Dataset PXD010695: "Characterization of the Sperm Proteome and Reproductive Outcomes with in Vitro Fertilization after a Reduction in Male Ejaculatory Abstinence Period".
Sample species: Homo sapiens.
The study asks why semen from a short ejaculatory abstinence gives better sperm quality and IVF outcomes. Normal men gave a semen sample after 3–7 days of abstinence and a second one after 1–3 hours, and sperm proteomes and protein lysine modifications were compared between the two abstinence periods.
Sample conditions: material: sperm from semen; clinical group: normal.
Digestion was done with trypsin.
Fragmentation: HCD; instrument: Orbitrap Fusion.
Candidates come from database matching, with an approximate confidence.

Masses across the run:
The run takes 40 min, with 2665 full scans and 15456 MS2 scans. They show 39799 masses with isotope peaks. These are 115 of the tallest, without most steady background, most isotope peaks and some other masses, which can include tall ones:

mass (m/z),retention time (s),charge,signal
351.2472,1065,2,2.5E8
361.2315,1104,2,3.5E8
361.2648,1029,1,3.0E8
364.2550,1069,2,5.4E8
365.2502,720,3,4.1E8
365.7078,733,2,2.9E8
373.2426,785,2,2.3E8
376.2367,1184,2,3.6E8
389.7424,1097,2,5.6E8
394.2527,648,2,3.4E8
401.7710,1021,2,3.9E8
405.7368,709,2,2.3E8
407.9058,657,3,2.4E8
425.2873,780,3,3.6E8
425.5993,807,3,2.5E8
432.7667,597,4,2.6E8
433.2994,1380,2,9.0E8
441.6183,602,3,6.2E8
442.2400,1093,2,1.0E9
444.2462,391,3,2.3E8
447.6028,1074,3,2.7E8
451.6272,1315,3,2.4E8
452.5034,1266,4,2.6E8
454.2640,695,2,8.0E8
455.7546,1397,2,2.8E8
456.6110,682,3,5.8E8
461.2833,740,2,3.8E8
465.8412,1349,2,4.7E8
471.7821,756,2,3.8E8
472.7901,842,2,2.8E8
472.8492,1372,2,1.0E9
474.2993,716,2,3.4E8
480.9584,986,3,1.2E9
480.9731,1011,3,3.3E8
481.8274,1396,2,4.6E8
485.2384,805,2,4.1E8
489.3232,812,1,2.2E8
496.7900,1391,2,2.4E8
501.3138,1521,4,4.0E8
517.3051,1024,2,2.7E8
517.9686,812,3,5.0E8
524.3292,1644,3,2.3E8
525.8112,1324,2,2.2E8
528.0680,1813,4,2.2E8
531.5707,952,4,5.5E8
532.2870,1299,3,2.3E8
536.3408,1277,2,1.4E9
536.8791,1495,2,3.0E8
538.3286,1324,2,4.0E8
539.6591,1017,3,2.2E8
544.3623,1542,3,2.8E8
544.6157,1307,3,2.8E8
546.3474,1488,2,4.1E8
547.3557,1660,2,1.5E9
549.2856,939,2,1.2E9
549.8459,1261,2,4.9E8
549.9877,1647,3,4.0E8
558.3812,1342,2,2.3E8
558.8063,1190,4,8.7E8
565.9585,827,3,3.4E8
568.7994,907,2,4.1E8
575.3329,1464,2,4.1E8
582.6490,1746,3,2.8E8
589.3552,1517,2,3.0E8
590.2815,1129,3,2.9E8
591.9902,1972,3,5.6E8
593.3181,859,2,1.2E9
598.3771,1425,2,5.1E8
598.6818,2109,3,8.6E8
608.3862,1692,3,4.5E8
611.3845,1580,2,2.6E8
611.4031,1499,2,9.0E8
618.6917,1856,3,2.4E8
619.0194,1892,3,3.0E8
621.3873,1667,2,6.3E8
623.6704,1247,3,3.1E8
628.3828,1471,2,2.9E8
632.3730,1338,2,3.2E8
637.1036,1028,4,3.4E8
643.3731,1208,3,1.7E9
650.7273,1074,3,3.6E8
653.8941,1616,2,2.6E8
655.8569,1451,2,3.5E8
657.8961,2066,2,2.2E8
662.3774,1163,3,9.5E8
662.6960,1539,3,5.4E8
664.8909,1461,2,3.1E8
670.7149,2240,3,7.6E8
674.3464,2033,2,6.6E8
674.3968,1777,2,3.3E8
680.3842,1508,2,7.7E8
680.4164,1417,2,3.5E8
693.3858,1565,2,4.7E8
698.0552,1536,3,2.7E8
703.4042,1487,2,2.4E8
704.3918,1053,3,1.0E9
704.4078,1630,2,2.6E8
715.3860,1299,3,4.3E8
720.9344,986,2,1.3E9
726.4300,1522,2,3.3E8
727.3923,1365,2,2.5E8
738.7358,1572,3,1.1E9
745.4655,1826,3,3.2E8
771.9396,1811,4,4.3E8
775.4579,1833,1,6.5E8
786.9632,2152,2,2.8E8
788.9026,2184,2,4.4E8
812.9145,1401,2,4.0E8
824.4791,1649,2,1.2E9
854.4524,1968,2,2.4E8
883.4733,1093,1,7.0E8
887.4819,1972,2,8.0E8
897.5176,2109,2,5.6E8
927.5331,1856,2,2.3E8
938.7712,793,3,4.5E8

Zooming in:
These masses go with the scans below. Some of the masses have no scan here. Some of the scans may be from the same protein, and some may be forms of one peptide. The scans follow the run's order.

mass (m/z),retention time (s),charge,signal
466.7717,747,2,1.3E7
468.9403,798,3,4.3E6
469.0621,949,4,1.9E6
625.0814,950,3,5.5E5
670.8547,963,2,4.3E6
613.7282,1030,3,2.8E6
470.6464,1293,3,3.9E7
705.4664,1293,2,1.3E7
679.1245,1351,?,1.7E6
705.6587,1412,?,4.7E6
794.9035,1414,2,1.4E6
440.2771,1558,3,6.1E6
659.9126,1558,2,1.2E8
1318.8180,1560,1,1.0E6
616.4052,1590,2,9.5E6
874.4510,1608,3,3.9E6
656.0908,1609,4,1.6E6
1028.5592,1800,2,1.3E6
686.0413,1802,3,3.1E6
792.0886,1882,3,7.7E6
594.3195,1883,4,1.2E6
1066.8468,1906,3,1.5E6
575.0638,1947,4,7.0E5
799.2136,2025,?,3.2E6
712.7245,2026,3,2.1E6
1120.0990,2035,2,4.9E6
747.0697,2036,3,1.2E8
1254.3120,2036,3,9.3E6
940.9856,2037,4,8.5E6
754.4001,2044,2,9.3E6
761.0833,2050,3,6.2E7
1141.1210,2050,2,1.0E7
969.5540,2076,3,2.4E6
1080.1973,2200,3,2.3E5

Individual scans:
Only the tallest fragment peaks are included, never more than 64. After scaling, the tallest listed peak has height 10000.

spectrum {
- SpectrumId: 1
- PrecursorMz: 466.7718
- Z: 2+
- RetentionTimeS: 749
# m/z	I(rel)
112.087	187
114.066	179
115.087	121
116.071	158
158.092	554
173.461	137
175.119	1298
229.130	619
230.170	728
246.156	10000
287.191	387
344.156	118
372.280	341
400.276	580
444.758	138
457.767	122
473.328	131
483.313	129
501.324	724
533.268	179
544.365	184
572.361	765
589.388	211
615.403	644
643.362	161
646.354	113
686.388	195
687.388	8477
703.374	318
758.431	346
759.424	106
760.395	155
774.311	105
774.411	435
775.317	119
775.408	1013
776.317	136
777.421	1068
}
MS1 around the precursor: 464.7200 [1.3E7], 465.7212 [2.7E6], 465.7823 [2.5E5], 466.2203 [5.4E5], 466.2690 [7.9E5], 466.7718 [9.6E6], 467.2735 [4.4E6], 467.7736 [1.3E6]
Peptide call: (+229.16)-GLTADAR
ID confidence: secure, 99%
Protein: Proteasome subunit alpha type-1 (PSMA1, P25786) (or a close relative)
Peak assignments:
ion	m/z
R-NH3 immonium	112.09
y1-NH3	158.09
y1	175.12
y2-NH3	229.13
intact tag	230.17
y2	246.16
b1	287.19
y3-NH3	344.16
a2	372.28
b2	400.28
precursor-H2O++	457.77
a3	473.33
b3-H2O	483.31
b3	501.32
y5	533.27
a4	544.37
b4	572.36
y6	646.35
b5	687.39
b6	758.43

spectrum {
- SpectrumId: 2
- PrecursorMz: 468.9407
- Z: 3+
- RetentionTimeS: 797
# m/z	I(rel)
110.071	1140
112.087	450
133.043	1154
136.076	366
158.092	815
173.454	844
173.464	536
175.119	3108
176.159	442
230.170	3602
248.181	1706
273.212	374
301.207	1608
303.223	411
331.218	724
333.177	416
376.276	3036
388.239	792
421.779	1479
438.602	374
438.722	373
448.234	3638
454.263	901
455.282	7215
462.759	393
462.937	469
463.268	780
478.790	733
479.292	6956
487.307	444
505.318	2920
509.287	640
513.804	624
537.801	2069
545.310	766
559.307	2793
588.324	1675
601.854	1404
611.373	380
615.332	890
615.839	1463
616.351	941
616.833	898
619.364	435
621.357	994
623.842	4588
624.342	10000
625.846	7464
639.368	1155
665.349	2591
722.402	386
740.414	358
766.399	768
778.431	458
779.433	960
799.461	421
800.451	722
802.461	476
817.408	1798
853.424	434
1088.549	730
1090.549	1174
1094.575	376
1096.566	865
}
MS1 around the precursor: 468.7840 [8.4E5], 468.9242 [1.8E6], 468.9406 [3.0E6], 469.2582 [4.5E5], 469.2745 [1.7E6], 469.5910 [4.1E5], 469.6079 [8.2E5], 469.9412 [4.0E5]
Peptide call: (+229.16)-TGPK(+229.16)DC(+57.02)LR
ID confidence: secure, 99%
Protein: Signal transducing adapter molecule 1 (STAM, Q92783)
Peak assignments:
ion	m/z
R-NH3 immonium	112.09
C(cam) immonium	133.04
y1-NH3	158.09
y1	175.12
intact tag	230.17
a1	303.22
b1	331.22
b2	388.24
b4++	421.78
y3	448.23
precursor-H2O+++	462.94
precursor-NH3+++	463.27
b5++	479.29
y6++	509.29
y7++	537.80
b6++	559.31

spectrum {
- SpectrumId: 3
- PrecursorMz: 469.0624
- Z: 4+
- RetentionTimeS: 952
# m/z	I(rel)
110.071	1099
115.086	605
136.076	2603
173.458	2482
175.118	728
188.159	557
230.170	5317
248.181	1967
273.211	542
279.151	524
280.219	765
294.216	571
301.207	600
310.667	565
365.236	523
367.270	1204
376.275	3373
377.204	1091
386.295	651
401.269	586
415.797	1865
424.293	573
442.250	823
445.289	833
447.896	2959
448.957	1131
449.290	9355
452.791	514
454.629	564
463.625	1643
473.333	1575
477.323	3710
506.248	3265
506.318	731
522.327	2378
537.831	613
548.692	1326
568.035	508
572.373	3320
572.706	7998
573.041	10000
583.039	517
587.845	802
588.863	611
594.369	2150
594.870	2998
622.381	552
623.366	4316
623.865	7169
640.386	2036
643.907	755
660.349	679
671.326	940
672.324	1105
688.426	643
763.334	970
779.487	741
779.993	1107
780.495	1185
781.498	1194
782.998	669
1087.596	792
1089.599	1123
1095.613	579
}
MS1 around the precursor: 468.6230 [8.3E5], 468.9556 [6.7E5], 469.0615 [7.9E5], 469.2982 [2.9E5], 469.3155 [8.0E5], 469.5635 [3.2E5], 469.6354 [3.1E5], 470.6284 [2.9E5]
Peptide call: (+229.16)-K(+229.16)VIEDK(+229.16)PK(+229.16)
ID confidence: probable, 90%
Protein: Sperm-associated antigen 17 (SPAG17, Q6Q759)
Peak assignments:
ion	m/z
intact tag	230.17
b1++	294.22
y1	376.28
y3++	415.80
y2	473.33
b5++	522.33
y5++	537.83
y6++	594.37
y6++ isotope	594.87
y7++	643.91

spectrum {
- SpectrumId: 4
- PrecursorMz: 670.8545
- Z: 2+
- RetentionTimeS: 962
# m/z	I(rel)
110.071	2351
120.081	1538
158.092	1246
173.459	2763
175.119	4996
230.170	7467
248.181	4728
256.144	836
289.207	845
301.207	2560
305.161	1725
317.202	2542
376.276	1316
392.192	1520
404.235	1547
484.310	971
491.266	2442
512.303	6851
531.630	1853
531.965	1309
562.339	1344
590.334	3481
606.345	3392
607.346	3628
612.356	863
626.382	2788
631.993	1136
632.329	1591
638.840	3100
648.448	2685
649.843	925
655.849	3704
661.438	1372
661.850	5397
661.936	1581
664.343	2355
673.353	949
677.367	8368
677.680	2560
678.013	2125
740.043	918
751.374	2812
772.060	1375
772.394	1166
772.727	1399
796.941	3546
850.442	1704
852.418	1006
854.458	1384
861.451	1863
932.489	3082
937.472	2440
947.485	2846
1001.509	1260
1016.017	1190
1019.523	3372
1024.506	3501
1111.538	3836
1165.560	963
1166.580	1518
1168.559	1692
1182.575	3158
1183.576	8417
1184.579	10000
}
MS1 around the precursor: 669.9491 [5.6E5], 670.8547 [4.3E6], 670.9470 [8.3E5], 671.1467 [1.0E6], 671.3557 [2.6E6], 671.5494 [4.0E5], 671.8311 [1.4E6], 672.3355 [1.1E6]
Peptide call: (+229.16)-SSSVSPSASFR
ID confidence: secure, 99%
Protein: Transducin-like enhancer protein 4 (TLE4, Q04727)
Peak assignments:
ion	m/z
F immonium	120.08
y1-NH3	158.09
y1	175.12
intact tag	230.17
a1	289.21
y2-NH3	305.16
b1	317.20
y3-NH3	392.19
b2	404.24
b3	491.27
a4	562.34
b4	590.33
precursor-H2O++	661.85
y6	664.34
b5	677.37
y7	751.37
y8	850.44
b7	861.45
b8	932.49
y9	937.47
b9-H2O	1001.51
b9	1019.52
y10	1024.51
b10	1166.58

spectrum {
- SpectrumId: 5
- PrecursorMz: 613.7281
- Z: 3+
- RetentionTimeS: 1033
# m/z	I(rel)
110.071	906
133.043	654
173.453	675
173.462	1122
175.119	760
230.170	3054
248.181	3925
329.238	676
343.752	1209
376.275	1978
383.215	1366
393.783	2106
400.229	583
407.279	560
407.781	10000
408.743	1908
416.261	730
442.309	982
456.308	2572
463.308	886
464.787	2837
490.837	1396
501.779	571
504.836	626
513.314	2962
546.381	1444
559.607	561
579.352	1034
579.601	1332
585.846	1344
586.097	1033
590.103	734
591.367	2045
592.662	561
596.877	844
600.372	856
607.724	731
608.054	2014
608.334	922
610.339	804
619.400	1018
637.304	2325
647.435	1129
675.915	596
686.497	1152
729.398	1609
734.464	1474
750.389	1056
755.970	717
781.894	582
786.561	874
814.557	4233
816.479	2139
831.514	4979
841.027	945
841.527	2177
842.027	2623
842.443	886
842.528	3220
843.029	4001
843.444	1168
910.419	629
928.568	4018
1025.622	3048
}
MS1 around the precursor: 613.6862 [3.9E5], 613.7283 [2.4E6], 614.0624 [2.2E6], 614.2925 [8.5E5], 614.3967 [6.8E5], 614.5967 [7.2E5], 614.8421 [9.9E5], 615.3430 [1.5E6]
Peptide call: (+229.16)-VK(+229.16)QPPPSTGLK(+229.16)
ID confidence: secure, 99%
Protein: Sperm-associated antigen 17 (SPAG17, Q6Q759)
Peak assignments:
ion	m/z
intact tag	230.17
b1	329.24
b2++	343.75
y1	376.28
b3++	407.78
y6++	416.26
b4++	456.31
y7++	464.79
b5++	504.84
y8++	513.31
y3	546.38
b7++	596.88
precursor-H2O+++	607.72
precursor-NH3+++	608.05
y4	647.44
b9++	675.92
b2	686.50
y5	734.46
y10++	755.97
a3	786.56
b3	814.56
y6	831.51
y7	928.57
y8	1025.62

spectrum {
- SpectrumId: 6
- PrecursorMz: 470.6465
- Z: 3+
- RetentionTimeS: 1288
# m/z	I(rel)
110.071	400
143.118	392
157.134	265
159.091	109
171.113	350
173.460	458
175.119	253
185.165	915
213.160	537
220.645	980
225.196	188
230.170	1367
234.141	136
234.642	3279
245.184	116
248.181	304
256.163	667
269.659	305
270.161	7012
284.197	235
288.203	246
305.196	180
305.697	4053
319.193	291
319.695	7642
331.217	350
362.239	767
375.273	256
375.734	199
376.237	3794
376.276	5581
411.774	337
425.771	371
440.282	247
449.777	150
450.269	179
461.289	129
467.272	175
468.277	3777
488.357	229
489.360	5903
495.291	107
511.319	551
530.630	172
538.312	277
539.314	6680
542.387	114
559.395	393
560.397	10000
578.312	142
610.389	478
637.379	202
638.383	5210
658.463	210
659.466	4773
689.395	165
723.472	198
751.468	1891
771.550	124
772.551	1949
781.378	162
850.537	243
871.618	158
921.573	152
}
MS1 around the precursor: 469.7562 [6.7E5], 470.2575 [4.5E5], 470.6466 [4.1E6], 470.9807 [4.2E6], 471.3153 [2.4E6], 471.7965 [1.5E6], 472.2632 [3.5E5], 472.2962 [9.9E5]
Peptide call: (+229.16)-THAVLVALK(+229.16)
ID confidence: secure, 99%
Protein: Proteasome subunit alpha type-1 (PSMA1, P25786)
Peak assignments:
ion	m/z
H immonium	110.07
internal AV-CO	143.12
internal AV	171.11
internal VL-CO	185.17
internal VL	213.16
intact tag	230.17
b2++	234.64
y2++	245.18
b3++	270.16
internal AVL	284.20
b4++	319.70
b1	331.22
b5++	376.24
y1	376.28
b6++	425.77
a2	440.28
b2-H2O	450.27
b7++	461.29
b2	468.28
y2	489.36
a3	511.32
b3	539.31
y3-H2O	542.39
y3	560.40
a4	610.39
b4	638.38
y4	659.47
a5	723.47
b5	751.47
y5	772.55
b6	850.54
y6	871.62
b7	921.57

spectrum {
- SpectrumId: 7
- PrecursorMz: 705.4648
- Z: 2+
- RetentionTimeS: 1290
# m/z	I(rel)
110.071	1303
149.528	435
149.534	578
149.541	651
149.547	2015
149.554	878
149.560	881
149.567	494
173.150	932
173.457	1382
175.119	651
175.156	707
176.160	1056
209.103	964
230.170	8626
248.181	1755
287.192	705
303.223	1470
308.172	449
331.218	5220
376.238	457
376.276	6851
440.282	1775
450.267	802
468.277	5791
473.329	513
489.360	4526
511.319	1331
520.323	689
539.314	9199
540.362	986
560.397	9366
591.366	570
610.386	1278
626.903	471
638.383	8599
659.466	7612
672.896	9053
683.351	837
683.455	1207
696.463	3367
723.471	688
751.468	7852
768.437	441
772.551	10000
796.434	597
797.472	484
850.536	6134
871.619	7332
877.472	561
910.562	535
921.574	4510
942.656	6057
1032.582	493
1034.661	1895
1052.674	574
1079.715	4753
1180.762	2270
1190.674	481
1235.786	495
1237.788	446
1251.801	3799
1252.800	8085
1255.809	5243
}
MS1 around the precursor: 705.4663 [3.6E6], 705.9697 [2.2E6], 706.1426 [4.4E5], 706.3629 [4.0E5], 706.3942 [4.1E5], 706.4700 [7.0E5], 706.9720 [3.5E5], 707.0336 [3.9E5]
The same neutral mass as scan 6, in a different charge state and at about the same time. The peaks in common include scan 6's b6, b7, y1, y2, y3, y4, y5 and y6.
Peptide call: (+229.16)-THAVLVALK(+229.16)
ID confidence: secure, 99%
Protein: Proteasome subunit alpha type-1 (PSMA1, P25786)
Peak assignments:
ion	m/z
H immonium	110.07
internal HA	209.10
intact tag	230.17
a1	303.22
internal HAV	308.17
b1	331.22
b5++	376.24
y1	376.28
a2	440.28
b2-H2O	450.27
b2	468.28
y2	489.36
a3	511.32
b3	539.31
y8++	540.36
y3	560.40
a4	610.39
b4	638.38
y4	659.47
precursor-H2O++	696.46
a5	723.47
b5	751.47
y5	772.55
b6	850.54
y6	871.62
b7	921.57
y7	942.66
b8	1034.66
y8	1079.72

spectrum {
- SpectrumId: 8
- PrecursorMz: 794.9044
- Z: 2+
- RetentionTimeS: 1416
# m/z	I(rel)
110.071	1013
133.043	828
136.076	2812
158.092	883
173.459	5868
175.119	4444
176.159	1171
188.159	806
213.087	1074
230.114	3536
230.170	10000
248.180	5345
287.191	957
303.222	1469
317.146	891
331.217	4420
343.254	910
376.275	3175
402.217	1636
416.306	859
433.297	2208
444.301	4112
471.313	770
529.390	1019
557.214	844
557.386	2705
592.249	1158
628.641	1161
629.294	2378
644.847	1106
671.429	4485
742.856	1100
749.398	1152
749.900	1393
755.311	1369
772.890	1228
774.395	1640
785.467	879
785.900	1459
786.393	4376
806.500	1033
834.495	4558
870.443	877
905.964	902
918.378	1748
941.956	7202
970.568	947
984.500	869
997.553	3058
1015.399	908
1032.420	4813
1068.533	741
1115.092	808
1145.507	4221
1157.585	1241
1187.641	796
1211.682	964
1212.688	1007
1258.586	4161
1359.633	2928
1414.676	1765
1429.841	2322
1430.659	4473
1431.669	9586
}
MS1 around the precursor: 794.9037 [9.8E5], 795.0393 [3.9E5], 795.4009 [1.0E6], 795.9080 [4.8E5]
Peptide call: (+229.16)-TLINYYC(+57.02)QER
ID confidence: secure, 99%
Protein: Tetratricopeptide repeat protein 21B (TTC21B, Q7Z4L5)
Peak assignments:
ion	m/z
C(cam) immonium	133.04
Y immonium	136.08
y1-NH3	158.09
y1	175.12
intact tag	230.17
a1	303.22
b1	331.22
a2	416.31
b2	444.30
a3	529.39
b3	557.39
y4	592.25
b4	671.43
y5	755.31
precursor-H2O++	785.90
precursor-NH3++	786.39
a5	806.50
b5	834.50
y6	918.38
b6	997.55
y7-NH3	1015.40
y7	1032.42
y8	1145.51
b7	1157.59
y9	1258.59
b9	1414.68

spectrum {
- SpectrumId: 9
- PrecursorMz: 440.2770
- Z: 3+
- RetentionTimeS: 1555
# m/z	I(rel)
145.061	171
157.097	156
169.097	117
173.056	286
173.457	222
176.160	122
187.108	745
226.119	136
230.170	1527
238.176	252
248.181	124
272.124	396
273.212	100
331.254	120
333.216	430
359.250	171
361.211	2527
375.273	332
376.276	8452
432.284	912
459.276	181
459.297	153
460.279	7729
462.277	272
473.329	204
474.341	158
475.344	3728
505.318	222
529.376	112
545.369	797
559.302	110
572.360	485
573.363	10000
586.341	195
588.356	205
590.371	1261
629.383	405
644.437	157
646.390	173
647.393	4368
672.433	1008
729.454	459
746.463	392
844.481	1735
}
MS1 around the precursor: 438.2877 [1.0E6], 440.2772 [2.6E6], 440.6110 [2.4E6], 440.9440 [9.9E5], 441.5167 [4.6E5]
Peptide call: (+229.16)-MVLVGDVK(+229.16)
ID confidence: secure, 99%
Protein: Ribose-phosphate pyrophosphokinase 1 (PRPS1, P60891) (or a close relative)
Peak assignments:
ion	m/z
internal GD-CO	145.06
internal VG	157.10
internal GD	173.06
intact tag	230.17
y2++	238.18
internal VGD	272.12
a1	333.22
y1-NH3	359.25
b1	361.21
y1	376.28
a2	432.28
b2	460.28
y2	475.34
a3	545.37
y3-H2O	572.36
b3	573.36
y3	590.37
y4-H2O	629.38
a4	644.44
y4	647.39
b4	672.43
b5	729.45
y5	746.46
b6	844.48

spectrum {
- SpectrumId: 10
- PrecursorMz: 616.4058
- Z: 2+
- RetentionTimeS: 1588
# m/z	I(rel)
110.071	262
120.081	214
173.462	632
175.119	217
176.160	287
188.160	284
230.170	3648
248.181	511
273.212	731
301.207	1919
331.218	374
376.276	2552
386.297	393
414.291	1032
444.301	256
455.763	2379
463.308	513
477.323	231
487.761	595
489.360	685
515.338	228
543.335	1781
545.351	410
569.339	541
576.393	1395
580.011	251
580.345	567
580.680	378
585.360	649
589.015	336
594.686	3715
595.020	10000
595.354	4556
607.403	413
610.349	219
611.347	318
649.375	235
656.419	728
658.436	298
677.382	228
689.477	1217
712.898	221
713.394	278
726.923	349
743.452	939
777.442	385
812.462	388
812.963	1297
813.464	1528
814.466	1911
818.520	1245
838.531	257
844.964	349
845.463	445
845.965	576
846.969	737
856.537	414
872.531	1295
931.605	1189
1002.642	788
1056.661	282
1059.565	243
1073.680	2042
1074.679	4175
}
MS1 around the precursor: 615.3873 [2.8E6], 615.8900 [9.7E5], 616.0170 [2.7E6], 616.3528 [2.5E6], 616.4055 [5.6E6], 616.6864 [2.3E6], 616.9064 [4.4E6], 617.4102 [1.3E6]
Peptide call: (+229.16)-AIELSLK(+229.16)
ID confidence: secure, 99%
Protein: Signal transducing adapter molecule 1 (STAM, Q92783)
Peak assignments:
ion	m/z
intact tag	230.17
a1	273.21
b1	301.21
y1	376.28
a2	386.30
b2	414.29
y2	489.36
a3	515.34
b3	543.34
y3	576.39
precursor-H2O++	607.40
b4	656.42
y4	689.48
b5	743.45
y5	818.52
b6-H2O	838.53
b6	856.54
y6	931.61

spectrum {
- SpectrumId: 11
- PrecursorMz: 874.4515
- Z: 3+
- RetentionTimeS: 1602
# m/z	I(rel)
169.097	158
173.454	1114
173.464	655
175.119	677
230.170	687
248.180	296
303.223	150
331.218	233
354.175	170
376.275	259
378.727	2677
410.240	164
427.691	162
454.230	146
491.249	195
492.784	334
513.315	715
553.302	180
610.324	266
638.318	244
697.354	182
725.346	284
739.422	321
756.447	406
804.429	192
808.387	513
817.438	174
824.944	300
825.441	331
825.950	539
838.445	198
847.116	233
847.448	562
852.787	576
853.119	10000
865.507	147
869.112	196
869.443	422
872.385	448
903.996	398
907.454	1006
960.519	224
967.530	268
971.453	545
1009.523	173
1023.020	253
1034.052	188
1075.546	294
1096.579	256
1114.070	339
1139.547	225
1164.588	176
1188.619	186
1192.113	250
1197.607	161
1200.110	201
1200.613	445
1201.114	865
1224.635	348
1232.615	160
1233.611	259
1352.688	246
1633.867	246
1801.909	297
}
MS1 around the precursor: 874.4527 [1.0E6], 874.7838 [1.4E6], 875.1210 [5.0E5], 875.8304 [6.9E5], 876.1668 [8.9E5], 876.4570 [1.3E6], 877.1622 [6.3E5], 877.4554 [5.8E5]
Peptide call: (+229.16)-TC(+57.02)FSM(+15.99)VPALQQELDSRPQLR
ID confidence: secure, 99%
Protein: Isochorismatase domain-containing protein 2 (ISOC2, Q96AB3)
Peak assignments:
ion	m/z
y1	175.12
intact tag	230.17
a1	303.22
b1	331.22
y6++	378.73
internal PALQ	410.24
b2	491.25
y8++	492.78
y4	513.32
a3	610.32
b3	638.32
a4	697.35
b4	725.35
y6-NH3	739.42
y6	756.45
b5-CH4SO	808.39
y14-NH3++	817.44
y14++	825.95
precursor-CH4SO+++	853.12
b5	872.39
b6-CH4SO	907.45
y8-NH3	967.53
b6	971.45
b8-CH4SO	1075.55
y9-NH3	1096.58
b8	1139.55
y10-NH3	1224.64
y11-NH3	1352.69
y14-NH3	1633.87
b14-CH4SO	1801.91

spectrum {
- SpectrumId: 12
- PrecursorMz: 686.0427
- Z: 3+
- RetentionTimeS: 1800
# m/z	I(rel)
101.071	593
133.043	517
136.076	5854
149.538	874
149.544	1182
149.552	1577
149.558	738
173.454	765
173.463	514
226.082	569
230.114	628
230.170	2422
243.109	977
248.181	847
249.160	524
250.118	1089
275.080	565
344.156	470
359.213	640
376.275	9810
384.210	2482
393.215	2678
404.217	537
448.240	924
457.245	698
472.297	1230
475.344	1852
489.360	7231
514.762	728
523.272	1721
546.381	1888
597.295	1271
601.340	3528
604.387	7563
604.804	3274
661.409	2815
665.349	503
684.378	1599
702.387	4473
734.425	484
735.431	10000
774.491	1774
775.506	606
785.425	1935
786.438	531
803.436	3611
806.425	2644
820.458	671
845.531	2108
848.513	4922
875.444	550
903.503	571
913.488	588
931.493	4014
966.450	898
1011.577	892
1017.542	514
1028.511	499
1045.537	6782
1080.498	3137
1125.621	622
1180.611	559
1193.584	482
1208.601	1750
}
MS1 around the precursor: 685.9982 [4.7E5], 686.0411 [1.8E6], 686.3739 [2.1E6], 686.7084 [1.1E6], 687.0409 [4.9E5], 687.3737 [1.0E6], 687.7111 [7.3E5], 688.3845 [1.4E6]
Peptide call: (+229.16)-EIETTQNYLMDIK(+229.16)
ID confidence: secure, 99%
Protein: Sperm-associated antigen 17 (SPAG17, Q6Q759)
Peak assignments:
ion	m/z
Q immonium	101.07
Y immonium	136.08
internal TQ	230.11
intact tag	230.17
internal QN	243.11
internal TQN	344.16
b1	359.21
y1	376.28
b2	472.30
y2	489.36
b3	601.34
y3	604.39
b4-H2O	684.38
b4	702.39
y4	735.43
b5-H2O	785.43
b5	803.44
y5	848.51
a6	903.50
b6-H2O	913.49
b6	931.49
y6	1011.58
a7	1017.54
b7-NH3	1028.51
b7	1045.54
y7	1125.62
a8	1180.61
b8	1208.60

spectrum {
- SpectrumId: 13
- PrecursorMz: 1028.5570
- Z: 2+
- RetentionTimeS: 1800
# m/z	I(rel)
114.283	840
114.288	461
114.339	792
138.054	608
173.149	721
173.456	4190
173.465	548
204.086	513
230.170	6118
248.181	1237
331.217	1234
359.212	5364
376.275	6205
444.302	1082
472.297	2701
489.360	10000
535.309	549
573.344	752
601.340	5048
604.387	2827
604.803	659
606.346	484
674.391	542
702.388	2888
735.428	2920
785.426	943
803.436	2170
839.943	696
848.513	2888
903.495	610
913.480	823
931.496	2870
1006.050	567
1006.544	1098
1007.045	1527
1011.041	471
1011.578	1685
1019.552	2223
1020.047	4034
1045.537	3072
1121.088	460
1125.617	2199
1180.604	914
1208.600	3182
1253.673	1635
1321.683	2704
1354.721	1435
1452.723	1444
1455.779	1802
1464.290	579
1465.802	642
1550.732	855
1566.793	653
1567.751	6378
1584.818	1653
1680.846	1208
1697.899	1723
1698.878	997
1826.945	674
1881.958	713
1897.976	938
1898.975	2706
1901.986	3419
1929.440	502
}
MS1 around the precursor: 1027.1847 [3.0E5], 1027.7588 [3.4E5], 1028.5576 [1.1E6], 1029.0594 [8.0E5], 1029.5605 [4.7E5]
Same neutral mass as scan 12, in a different charge state and at about the same time. The peaks in common include scan 12's b8, y1, y2, y3, y4, y5, y6 and y7.
Peptide call: (+229.16)-EIETTQNYLMDIK(+229.16)
ID confidence: secure, 99%
Protein: Sperm-associated antigen 17 (SPAG17, Q6Q759)
Peak assignments:
ion	m/z
intact tag	230.17
a1	331.22
b1	359.21
y1	376.28
a2	444.30
b2	472.30
y2	489.36
a3	573.34
b3	601.34
y3	604.39
a4	674.39
b4	702.39
y4	735.43
b5-H2O	785.43
b5	803.44
y5	848.51
a6	903.50
b6-H2O	913.48
b6	931.50
y6	1011.58
precursor-H2O++	1019.55
precursor-NH3++	1020.05
b7	1045.54
y7	1125.62
a8	1180.60
b8	1208.60
y8	1253.67
b9	1321.68
y9	1354.72
b10	1452.72
y10	1455.78
b11-NH3	1550.73
y11-H2O	1566.79
b11	1567.75
y11	1584.82
b12	1680.85
y12	1697.90

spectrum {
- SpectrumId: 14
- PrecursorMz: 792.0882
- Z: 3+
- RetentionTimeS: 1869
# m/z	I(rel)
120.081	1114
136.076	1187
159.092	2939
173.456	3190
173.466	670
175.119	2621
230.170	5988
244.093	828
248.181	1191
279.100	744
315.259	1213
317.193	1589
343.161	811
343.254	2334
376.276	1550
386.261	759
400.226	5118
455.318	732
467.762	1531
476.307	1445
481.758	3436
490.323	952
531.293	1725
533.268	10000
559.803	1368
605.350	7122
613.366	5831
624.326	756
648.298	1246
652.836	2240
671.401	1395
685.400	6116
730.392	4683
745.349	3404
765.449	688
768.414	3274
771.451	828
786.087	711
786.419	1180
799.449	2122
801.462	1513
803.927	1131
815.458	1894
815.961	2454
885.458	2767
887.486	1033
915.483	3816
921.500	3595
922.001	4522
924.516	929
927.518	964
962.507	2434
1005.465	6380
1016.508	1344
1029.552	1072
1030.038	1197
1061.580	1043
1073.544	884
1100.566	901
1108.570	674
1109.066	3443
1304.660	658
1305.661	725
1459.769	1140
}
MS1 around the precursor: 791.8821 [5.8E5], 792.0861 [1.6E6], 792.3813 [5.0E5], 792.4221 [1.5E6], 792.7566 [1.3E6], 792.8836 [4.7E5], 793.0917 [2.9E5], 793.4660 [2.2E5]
Peptide call: (+229.16)-LFDYFPK(+229.16)PYPN(+0.98)SEAAR
ID confidence: secure, 99%
Protein: Cytochrome c1, heme protein, mitochondrial (CYC1, P08574)
Peak assignments:
ion	m/z
F immonium	120.08
Y immonium	136.08
y1	175.12
intact tag	230.17
internal DY	279.10
a1	315.26
y3	317.19
b1	343.25
internal PK(+229.16)	455.32
b2	490.32
y5	533.27
b3	605.35
y6	648.30
b7++	685.40
y11++	730.39
y7	745.35
internal YFPK(+229.16)	765.45
b4	768.41
precursor-H2O+++	786.09
precursor-NH3+++	786.42
y12++	803.93
b9++	815.46
b9++ isotope	815.96
y13++	885.46
a5	887.49
b5	915.48
b11++	921.50
b11++ isotope	922.00
internal PK(+229.16)PYPN(+0.98)	927.52
y9	1005.47
y15++	1016.51
b15++	1100.57
y11	1459.77

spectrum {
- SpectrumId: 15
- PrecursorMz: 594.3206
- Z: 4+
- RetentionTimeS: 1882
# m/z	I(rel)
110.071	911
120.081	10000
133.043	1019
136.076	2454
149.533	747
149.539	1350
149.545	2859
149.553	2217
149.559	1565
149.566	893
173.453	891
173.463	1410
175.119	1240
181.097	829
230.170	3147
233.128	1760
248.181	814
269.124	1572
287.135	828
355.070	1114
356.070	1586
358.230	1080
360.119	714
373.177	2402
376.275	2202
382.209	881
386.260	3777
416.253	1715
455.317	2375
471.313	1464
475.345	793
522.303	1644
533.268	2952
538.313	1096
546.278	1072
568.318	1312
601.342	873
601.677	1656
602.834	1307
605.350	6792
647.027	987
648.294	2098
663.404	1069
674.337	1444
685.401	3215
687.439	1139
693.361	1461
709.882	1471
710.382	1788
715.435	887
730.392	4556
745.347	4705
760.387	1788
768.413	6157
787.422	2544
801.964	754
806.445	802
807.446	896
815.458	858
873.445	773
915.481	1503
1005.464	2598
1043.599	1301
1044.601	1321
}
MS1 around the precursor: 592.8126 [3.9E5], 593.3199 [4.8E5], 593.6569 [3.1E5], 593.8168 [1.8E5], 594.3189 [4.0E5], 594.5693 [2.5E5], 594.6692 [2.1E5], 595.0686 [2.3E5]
The same neutral mass as scan 14, in a different charge state and at about the same time. Shared peaks include that scan's b7++, b9++, y1, y5, y6, y7, y9 and y11++.
Peptide call: (+229.16)-LFDYFPK(+229.16)PYPN(+0.98)SEAAR
ID confidence: secure, 99%
Protein: Cytochrome c1, heme protein, mitochondrial (CYC1, P08574)
Peak assignments:
ion	m/z
F immonium	120.08
Y immonium	136.08
y1	175.12
intact tag	230.17
y7++	373.18
internal PK(+229.16)	455.32
y5	533.27
b3	605.35
y6	648.29
b7++	685.40
internal PK(+229.16)PY	715.44
y11++	730.39
y7	745.35
b4	768.41
b9++	815.46
b5	915.48
y9	1005.46

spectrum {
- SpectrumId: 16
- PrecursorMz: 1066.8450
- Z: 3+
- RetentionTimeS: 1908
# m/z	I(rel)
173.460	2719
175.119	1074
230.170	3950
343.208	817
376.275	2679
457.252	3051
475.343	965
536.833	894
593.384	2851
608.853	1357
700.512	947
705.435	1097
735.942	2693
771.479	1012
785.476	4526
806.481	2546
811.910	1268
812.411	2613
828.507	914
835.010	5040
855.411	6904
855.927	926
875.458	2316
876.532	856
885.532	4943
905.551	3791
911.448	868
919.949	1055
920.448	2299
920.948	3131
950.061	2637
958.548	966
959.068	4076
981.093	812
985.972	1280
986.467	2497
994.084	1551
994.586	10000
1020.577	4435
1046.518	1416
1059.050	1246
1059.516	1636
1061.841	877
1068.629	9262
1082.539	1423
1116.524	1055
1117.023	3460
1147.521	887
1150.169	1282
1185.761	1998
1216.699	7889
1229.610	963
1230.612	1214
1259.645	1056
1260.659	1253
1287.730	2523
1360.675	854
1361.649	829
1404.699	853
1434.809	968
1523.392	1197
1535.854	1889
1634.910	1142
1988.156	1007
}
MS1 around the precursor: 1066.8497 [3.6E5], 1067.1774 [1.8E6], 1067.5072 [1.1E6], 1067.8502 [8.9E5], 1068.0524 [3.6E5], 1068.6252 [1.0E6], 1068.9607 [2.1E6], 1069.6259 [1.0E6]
Peptide call: (+229.16)-LK(+229.16)PSGMMC(+57.02)GSDSEMFNIPWDNPAR
ID confidence: probable, 90%
Protein: Sperm-associated antigen 17 (SPAG17, Q6Q759)
Peak assignments:
ion	m/z
y1	175.12
intact tag	230.17
y3	343.21
y4	457.25
b6++	536.83
b2	700.51
b11++	811.91
y7	855.41
b13++	919.95
b13++ isotope	920.45
b13++ 2nd isotope	920.95
y9	1082.54
y10	1229.61
y10 isotope	1230.61

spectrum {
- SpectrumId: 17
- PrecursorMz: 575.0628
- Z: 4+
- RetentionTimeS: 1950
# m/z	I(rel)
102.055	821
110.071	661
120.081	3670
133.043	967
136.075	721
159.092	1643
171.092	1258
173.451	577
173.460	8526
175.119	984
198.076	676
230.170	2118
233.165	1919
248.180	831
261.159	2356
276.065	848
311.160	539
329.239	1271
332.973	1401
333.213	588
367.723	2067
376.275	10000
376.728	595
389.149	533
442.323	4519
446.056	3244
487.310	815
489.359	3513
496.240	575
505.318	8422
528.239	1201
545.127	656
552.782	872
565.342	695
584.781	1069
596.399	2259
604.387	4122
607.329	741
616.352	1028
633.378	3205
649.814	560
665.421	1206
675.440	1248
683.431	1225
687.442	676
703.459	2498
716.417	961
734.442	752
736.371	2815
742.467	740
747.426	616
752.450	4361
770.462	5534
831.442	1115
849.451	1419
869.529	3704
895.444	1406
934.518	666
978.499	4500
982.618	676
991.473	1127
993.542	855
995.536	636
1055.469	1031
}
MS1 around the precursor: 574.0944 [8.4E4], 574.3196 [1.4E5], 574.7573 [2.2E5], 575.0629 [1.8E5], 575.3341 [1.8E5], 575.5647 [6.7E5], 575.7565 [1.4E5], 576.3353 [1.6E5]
Peptide call: (+229.16)-VLPGSSVLFLC(+57.02)DM(+15.99)QEK(+229.16)
ID confidence: secure, 99%
Protein: Isochorismatase domain-containing protein 2 (ISOC2, Q96AB3)
Peak assignments:
ion	m/z
E immonium	102.06
F immonium	120.08
C(cam) immonium	133.04
intact tag	230.17
internal LF-CO	233.17
internal LF	261.16
internal C(+57.02)D	276.07
b1	329.24
y1	376.28
internal LC(+57.02)D	389.15
b2	442.32
y2-H2O	487.31
y6-CH4SO++	496.24
y2	505.32
y6++	528.24
y7-CH4SO++	552.78
y7++	584.78
b4	596.40
y3-NH3	616.35
y3	633.38
b5-H2O	665.42
b5	683.43
y4-CH4SO	716.42
a6	742.47
b6-H2O	752.45
b6	770.46
y5-CH4SO	831.44
b7	869.53
y5	895.44
b8	982.62
y6-CH4SO	991.47
y6	1055.47

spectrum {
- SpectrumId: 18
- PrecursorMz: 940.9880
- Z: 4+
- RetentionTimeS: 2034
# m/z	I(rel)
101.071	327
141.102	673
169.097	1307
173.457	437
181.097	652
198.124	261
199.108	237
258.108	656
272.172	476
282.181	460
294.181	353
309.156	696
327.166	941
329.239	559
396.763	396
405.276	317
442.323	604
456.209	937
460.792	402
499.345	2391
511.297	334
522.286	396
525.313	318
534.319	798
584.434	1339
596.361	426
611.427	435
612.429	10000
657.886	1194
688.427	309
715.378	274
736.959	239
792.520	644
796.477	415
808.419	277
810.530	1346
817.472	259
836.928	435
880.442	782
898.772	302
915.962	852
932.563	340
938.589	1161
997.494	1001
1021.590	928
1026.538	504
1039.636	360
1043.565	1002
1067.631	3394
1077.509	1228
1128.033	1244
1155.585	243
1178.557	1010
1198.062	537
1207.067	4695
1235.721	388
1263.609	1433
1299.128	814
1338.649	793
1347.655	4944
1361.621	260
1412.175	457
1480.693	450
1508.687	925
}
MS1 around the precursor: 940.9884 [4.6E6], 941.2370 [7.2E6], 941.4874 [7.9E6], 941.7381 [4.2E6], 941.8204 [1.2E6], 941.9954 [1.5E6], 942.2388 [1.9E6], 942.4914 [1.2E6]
Peptide call: (+229.16)-VLGLPTQEPALGTTC(+57.02)YASGWGSIEPEEFLRPR
ID confidence: secure, 99%
Protein: Kallikrein-2 (KLK2, P20151)
Peak assignments:
ion	m/z
Q immonium	101.07
internal PA-CO	141.10
internal PA	169.10
internal PT-H2O	181.10
internal PT	199.11
internal QE	258.11
y2	272.17
internal PAL	282.18
internal PTQ-H2O	309.16
internal PTQ	327.17
b1	329.24
b2	442.32
internal PTQE	456.21
b3	499.35
y8++	522.29
a4	584.43
b4	612.43
y5	688.43
y12++	715.38
b6-H2O	792.52
y13++	808.42
b6	810.53
y6	817.47
y14++	836.93
y15++	880.44
y24+++	898.77
y16++	915.96
b7	938.59
y17++	997.49
y8-NH3	1026.54
a8	1039.64
y8	1043.57
b8	1067.63
y18++	1077.51
y19++	1128.03
y9-NH3	1155.59
y20++	1178.56
y21-H2O++	1198.06
y21++	1207.07
b10	1235.72
y22++	1263.61
y23++	1299.13
y24-H2O++	1338.65
y24++	1347.66
y25++	1412.18

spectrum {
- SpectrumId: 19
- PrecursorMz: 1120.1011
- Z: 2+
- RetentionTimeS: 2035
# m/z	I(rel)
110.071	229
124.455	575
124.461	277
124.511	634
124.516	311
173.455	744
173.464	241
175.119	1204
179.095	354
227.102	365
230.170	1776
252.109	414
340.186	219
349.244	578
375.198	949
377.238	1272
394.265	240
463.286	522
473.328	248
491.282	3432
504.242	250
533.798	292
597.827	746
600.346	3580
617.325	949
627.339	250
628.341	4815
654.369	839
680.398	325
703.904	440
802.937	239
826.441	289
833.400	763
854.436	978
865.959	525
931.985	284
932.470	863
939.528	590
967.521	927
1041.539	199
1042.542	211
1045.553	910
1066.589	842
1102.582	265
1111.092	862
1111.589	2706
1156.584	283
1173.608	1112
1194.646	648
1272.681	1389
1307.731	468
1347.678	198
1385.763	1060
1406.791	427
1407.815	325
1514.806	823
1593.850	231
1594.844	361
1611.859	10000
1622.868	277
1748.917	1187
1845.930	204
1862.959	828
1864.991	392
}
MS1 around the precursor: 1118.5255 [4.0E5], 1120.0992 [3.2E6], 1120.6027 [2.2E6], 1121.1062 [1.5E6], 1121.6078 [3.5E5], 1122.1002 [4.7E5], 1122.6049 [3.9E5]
Peptide call: (+229.16)-FNHPEIVQLVSELEAER
ID confidence: secure, 99%
Protein: 5'-deoxynucleotidase HDDC2 (HDDC2, Q7Z4H3)
Peak assignments:
ion	m/z
H immonium	110.07
y1	175.12
internal PE	227.10
intact tag	230.17
internal NH	252.11
internal PEI	340.19
a1	349.24
y3	375.20
b1	377.24
a2	463.29
b2	491.28
y4	504.24
b8++	597.83
a3	600.35
y5	617.33
b3	628.34
b9++	654.37
internal PEIVQL	680.40
b10++	703.90
b12-H2O++	802.94
a5	826.44
y7	833.40
b5	854.44
y15-H2O++	865.96
y16++	931.99
y8	932.47
a6	939.53
b6	967.52
y9	1045.55
b7	1066.59
precursor-H2O++	1111.09
precursor-NH3++	1111.59
y10-NH3	1156.58
y10	1173.61
b8	1194.65
y11	1272.68
b9	1307.73
y12	1385.76
b10	1406.79
y13	1514.81
y14-H2O	1593.85
y14-NH3	1594.84
y14	1611.86
b12	1622.87
y15	1748.92
y16-NH3	1845.93
y16	1862.96
b14	1864.99

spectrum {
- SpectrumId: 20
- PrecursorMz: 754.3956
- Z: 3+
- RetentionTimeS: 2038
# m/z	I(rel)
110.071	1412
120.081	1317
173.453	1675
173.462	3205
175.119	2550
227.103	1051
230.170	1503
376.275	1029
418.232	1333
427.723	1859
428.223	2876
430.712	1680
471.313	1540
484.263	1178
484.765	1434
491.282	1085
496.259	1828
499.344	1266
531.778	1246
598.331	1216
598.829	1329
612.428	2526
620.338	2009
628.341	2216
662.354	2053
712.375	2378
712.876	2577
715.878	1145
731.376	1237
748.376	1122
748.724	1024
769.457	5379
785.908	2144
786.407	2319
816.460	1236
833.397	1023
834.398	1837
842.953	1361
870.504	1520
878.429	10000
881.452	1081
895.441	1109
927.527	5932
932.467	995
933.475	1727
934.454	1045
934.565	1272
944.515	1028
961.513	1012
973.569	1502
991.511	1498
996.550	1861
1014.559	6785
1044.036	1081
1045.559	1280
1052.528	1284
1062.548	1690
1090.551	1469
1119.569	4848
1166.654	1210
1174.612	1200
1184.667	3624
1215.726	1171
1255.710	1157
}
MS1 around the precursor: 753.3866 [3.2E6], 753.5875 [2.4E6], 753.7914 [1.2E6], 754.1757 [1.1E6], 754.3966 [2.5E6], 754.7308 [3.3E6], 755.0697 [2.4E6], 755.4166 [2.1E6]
Peptide call: no peptide assigned

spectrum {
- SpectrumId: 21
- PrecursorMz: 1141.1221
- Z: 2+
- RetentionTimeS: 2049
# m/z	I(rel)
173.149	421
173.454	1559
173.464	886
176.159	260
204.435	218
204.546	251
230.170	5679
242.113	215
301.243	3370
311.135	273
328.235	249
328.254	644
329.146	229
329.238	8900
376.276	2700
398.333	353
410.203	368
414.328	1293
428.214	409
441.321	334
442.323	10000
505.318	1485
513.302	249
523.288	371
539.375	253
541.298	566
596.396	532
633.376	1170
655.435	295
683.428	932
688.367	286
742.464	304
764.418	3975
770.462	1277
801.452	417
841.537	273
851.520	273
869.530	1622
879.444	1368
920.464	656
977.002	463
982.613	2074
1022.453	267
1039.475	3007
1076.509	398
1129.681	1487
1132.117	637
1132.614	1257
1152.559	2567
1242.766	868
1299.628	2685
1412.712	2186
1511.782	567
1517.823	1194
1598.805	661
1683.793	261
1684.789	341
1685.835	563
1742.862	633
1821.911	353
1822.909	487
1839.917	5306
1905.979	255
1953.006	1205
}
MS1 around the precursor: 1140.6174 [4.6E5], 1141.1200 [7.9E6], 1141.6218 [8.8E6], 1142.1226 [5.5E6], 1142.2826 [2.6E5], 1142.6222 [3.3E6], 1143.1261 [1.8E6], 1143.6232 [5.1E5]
Against scan 17, this peptide measures about 15.99 Da lighter. Shared peaks include scan 17's b4, b5, b6, b7, b8, y1, y2 and y3. Shifted by that mass: that scan's y5 to 879.44, y6 to 1039.48.
Peptide call: (+229.16)-VLPGSSVLFLC(+57.02)DMQEK(+229.16)
ID confidence: secure, 99%
Protein: Isochorismatase domain-containing protein 2 (ISOC2, Q96AB3)
Peak assignments:
ion	m/z
intact tag	230.17
internal PGS	242.11
a1	301.24
internal PGSS	329.15
b1	329.24
y1	376.28
a2	414.33
internal PGSSV	428.21
b2	442.32
y2	505.32
b3	539.38
internal PGSSVL	541.30
b4	596.40
y3	633.38
a5	655.44
b5	683.43
a6	742.46
y4	764.42
b6	770.46
a7	841.54
b7-H2O	851.52
b7	869.53
y5	879.44
y14++	920.46
y15++	977.00
b8	982.61
y6-NH3	1022.45
y6	1039.48
b9	1129.68
precursor-H2O++	1132.12
precursor-NH3++	1132.61
y7	1152.56
b10	1242.77
y8	1299.63
y9	1412.71
y10	1511.78
b12	1517.82
y11	1598.81
y12	1685.84
y13	1742.86
y14-H2O	1821.91
y14-H2O isotope	1822.91
y14	1839.92
b15	1905.98
y15	1953.01

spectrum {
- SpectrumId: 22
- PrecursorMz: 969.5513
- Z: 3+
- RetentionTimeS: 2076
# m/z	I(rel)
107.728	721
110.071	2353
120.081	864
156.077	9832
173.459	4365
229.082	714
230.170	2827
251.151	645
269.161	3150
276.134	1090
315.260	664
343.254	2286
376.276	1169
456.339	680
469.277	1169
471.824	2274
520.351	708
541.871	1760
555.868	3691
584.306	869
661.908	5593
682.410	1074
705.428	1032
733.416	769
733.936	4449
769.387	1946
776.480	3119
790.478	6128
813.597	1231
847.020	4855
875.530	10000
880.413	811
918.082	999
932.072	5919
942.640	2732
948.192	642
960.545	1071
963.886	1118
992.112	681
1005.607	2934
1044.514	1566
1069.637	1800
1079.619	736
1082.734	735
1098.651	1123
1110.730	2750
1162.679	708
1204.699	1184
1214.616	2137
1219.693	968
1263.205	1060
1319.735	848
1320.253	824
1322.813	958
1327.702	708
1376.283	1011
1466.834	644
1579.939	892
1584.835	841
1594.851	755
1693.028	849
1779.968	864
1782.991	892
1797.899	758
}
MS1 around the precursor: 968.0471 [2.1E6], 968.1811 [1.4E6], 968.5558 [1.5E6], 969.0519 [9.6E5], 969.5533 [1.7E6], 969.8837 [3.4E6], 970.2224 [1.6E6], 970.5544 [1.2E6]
Peptide call: (+229.16)-LIK(+229.16)EPAPDSGLLGLFQGQN(+0.98)SLLH
ID confidence: secure, 98%
Protein: Isochorismatase domain-containing protein 2 (ISOC2, Q96AB3)
Peak assignments:
ion	m/z
H immonium	110.07
F immonium	120.08
y1	156.08
intact tag	230.17
y2-H2O	251.15
y2	269.16
internal FQ	276.13
a1	315.26
b1	343.25
b2	456.34
y4	469.28
b4++	471.82
b5++	520.35
b6++	555.87
y5	584.31
b8++	661.91
b9++	705.43
b10++	733.94
y7	769.39
b11++	790.48
b3	813.60
b12++	847.02
b13++	875.53
y8-NH3	880.41
b14++	932.07
b4	942.64
b15++	1005.61
y9	1044.51
b16++	1069.64
a6	1082.73
b6	1110.73
y11	1214.62
b19++	1219.69
b20++	1263.21
b8	1322.81
y12	1327.70
b22++	1376.28
b11	1579.94
y15	1584.84
b12	1693.03

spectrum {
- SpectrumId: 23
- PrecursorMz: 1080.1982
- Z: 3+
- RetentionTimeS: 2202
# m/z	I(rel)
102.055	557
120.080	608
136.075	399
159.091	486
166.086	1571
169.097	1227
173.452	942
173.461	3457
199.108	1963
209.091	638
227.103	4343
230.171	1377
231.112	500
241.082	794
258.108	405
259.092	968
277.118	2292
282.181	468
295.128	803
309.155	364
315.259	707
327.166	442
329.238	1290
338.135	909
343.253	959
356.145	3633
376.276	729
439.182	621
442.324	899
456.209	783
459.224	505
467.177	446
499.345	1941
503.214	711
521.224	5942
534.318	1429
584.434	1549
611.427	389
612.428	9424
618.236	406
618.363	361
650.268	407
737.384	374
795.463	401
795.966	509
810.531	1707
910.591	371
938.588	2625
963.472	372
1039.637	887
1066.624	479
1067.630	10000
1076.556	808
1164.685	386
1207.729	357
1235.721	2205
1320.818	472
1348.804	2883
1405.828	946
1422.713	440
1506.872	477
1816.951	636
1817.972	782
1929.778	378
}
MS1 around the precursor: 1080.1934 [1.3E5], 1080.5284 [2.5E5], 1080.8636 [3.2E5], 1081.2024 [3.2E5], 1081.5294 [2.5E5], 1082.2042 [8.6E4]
Against scan 18, this peptide measures about 522.35 Da lighter. Recurring here: that scan's b1, b2, b3, b4, b6, b7, b8 and b10. Moved by the same mass: scan 18's y6 to 295.13 (y2 here), y8 to 521.22 (y4 here).
Peptide call: (+229.16)-VLGLPTQEPALGTTC(+57.02)YASGWGSIEPEEF
ID confidence: secure, 99%
Protein: Kallikrein-2 (KLK2, P20151)
Peak assignments:
ion	m/z
E immonium	102.06
F immonium	120.08
Y immonium	136.08
W immonium	159.09
y1	166.09
internal PA	169.10
internal PT	199.11
internal EP-H2O	209.09
internal EP	227.10
intact tag	230.17
internal EE-H2O	241.08
internal QE	258.11
internal EE	259.09
y2-H2O	277.12
internal PAL	282.18
y2	295.13
internal PTQ-H2O	309.16
internal PTQ	327.17
b1	329.24
internal EPE-H2O	338.14
internal EPE	356.15
b2	442.32
internal PTQE	456.21
b3	499.35
y4-H2O	503.21
y4	521.22
a4	584.43
b4	612.43
y5	650.27
b6	810.53
a7	910.59
b7	938.59
a8	1039.64
b8	1067.63
b9	1164.69
a10	1207.73
b10	1235.72
a11	1320.82
b11	1348.80
b12	1405.83
b13	1506.87

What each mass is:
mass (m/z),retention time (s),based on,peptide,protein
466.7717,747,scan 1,(+229.16)-GLTADAR,PSMA1 (or a close relative)
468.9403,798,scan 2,(+229.16)-TGPK(+229.16)DC(+57.02)LR,STAM
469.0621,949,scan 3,(+229.16)-K(+229.16)VIEDK(+229.16)PK(+229.16),SPAG17
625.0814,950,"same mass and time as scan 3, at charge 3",(+229.16)-K(+229.16)VIEDK(+229.16)PK(+229.16),SPAG17
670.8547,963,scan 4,(+229.16)-SSSVSPSASFR,TLE4
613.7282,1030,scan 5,(+229.16)-VK(+229.16)QPPPSTGLK(+229.16),SPAG17
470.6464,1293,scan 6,(+229.16)-THAVLVALK(+229.16),PSMA1
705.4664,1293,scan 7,(+229.16)-THAVLVALK(+229.16),PSMA1
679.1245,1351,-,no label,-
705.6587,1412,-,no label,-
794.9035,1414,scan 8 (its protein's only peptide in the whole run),(+229.16)-TLINYYC(+57.02)QER,TTC21B (rests on one peptide)
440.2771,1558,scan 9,(+229.16)-MVLVGDVK(+229.16),PRPS1 (or a close relative)
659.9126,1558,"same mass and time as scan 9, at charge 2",(+229.16)-MVLVGDVK(+229.16),PRPS1 (or a close relative)
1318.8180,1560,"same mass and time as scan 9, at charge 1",(+229.16)-MVLVGDVK(+229.16),PRPS1 (or a close relative)
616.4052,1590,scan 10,(+229.16)-AIELSLK(+229.16),STAM
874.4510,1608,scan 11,(+229.16)-TC(+57.02)FSM(+15.99)VPALQQELDSRPQLR,ISOC2
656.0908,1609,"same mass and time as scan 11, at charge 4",(+229.16)-TC(+57.02)FSM(+15.99)VPALQQELDSRPQLR,ISOC2
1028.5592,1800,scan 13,(+229.16)-EIETTQNYLMDIK(+229.16),SPAG17
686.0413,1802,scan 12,(+229.16)-EIETTQNYLMDIK(+229.16),SPAG17
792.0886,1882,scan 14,(+229.16)-LFDYFPK(+229.16)PYPN(+0.98)SEAAR,CYC1
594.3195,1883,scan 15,(+229.16)-LFDYFPK(+229.16)PYPN(+0.98)SEAAR,CYC1
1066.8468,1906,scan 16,(+229.16)-LK(+229.16)PSGMMC(+57.02)GSDSEMFNIPWDNPAR,SPAG17
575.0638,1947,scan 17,(+229.16)-VLPGSSVLFLC(+57.02)DM(+15.99)QEK(+229.16),ISOC2
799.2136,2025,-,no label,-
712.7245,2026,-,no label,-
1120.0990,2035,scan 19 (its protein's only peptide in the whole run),(+229.16)-FNHPEIVQLVSELEAER,HDDC2 (rests on one peptide)
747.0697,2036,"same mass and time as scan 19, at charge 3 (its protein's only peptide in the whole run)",(+229.16)-FNHPEIVQLVSELEAER,HDDC2 (rests on one peptide)
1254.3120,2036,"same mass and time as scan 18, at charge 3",(+229.16)-VLGLPTQEPALGTTC(+57.02)YASGWGSIEPEEFLRPR,KLK2
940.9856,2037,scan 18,(+229.16)-VLGLPTQEPALGTTC(+57.02)YASGWGSIEPEEFLRPR,KLK2
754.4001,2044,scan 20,no label,-
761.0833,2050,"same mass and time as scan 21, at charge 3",(+229.16)-VLPGSSVLFLC(+57.02)DMQEK(+229.16),ISOC2
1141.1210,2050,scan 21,(+229.16)-VLPGSSVLFLC(+57.02)DMQEK(+229.16),ISOC2
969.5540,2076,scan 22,(+229.16)-LIK(+229.16)EPAPDSGLLGLFQGQN(+0.98)SLLH,ISOC2
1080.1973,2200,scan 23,(+229.16)-VLGLPTQEPALGTTC(+57.02)YASGWGSIEPEEF,KLK2

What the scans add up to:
- Scans 1, 6 and 7: 2 peptides of Proteasome subunit alpha type-1 (PSMA1, P25786). These scans cover residues 42-50 and 76-82 of its 263 residues. 1 of the peptides could also come from a close relative.
- Scans 2 and 10: 2 peptides of Signal transducing adapter molecule 1 (STAM, Q92783). These scans cover residues 41-48 and 179-185 of its 540 residues.
- Scans 3, 5, 12, 13 and 16: 4 peptides of Sperm-associated antigen 17 (SPAG17, Q6Q759). These scans cover residues 149-156, 618-641, 1892-1904 and 2112-2122 of its 2223 residues.
- Scans 11, 17, 21 and 22: 3 peptides of Isochorismatase domain-containing protein 2 (ISOC2, Q96AB3). These scans cover residues 11-26, 83-102 and 183-205 of its 205 residues.
- Scans 18 and 23: 2 peptides of Kallikrein-2 (KLK2, P20151). These scans cover residues 138-169 of its 261 residues.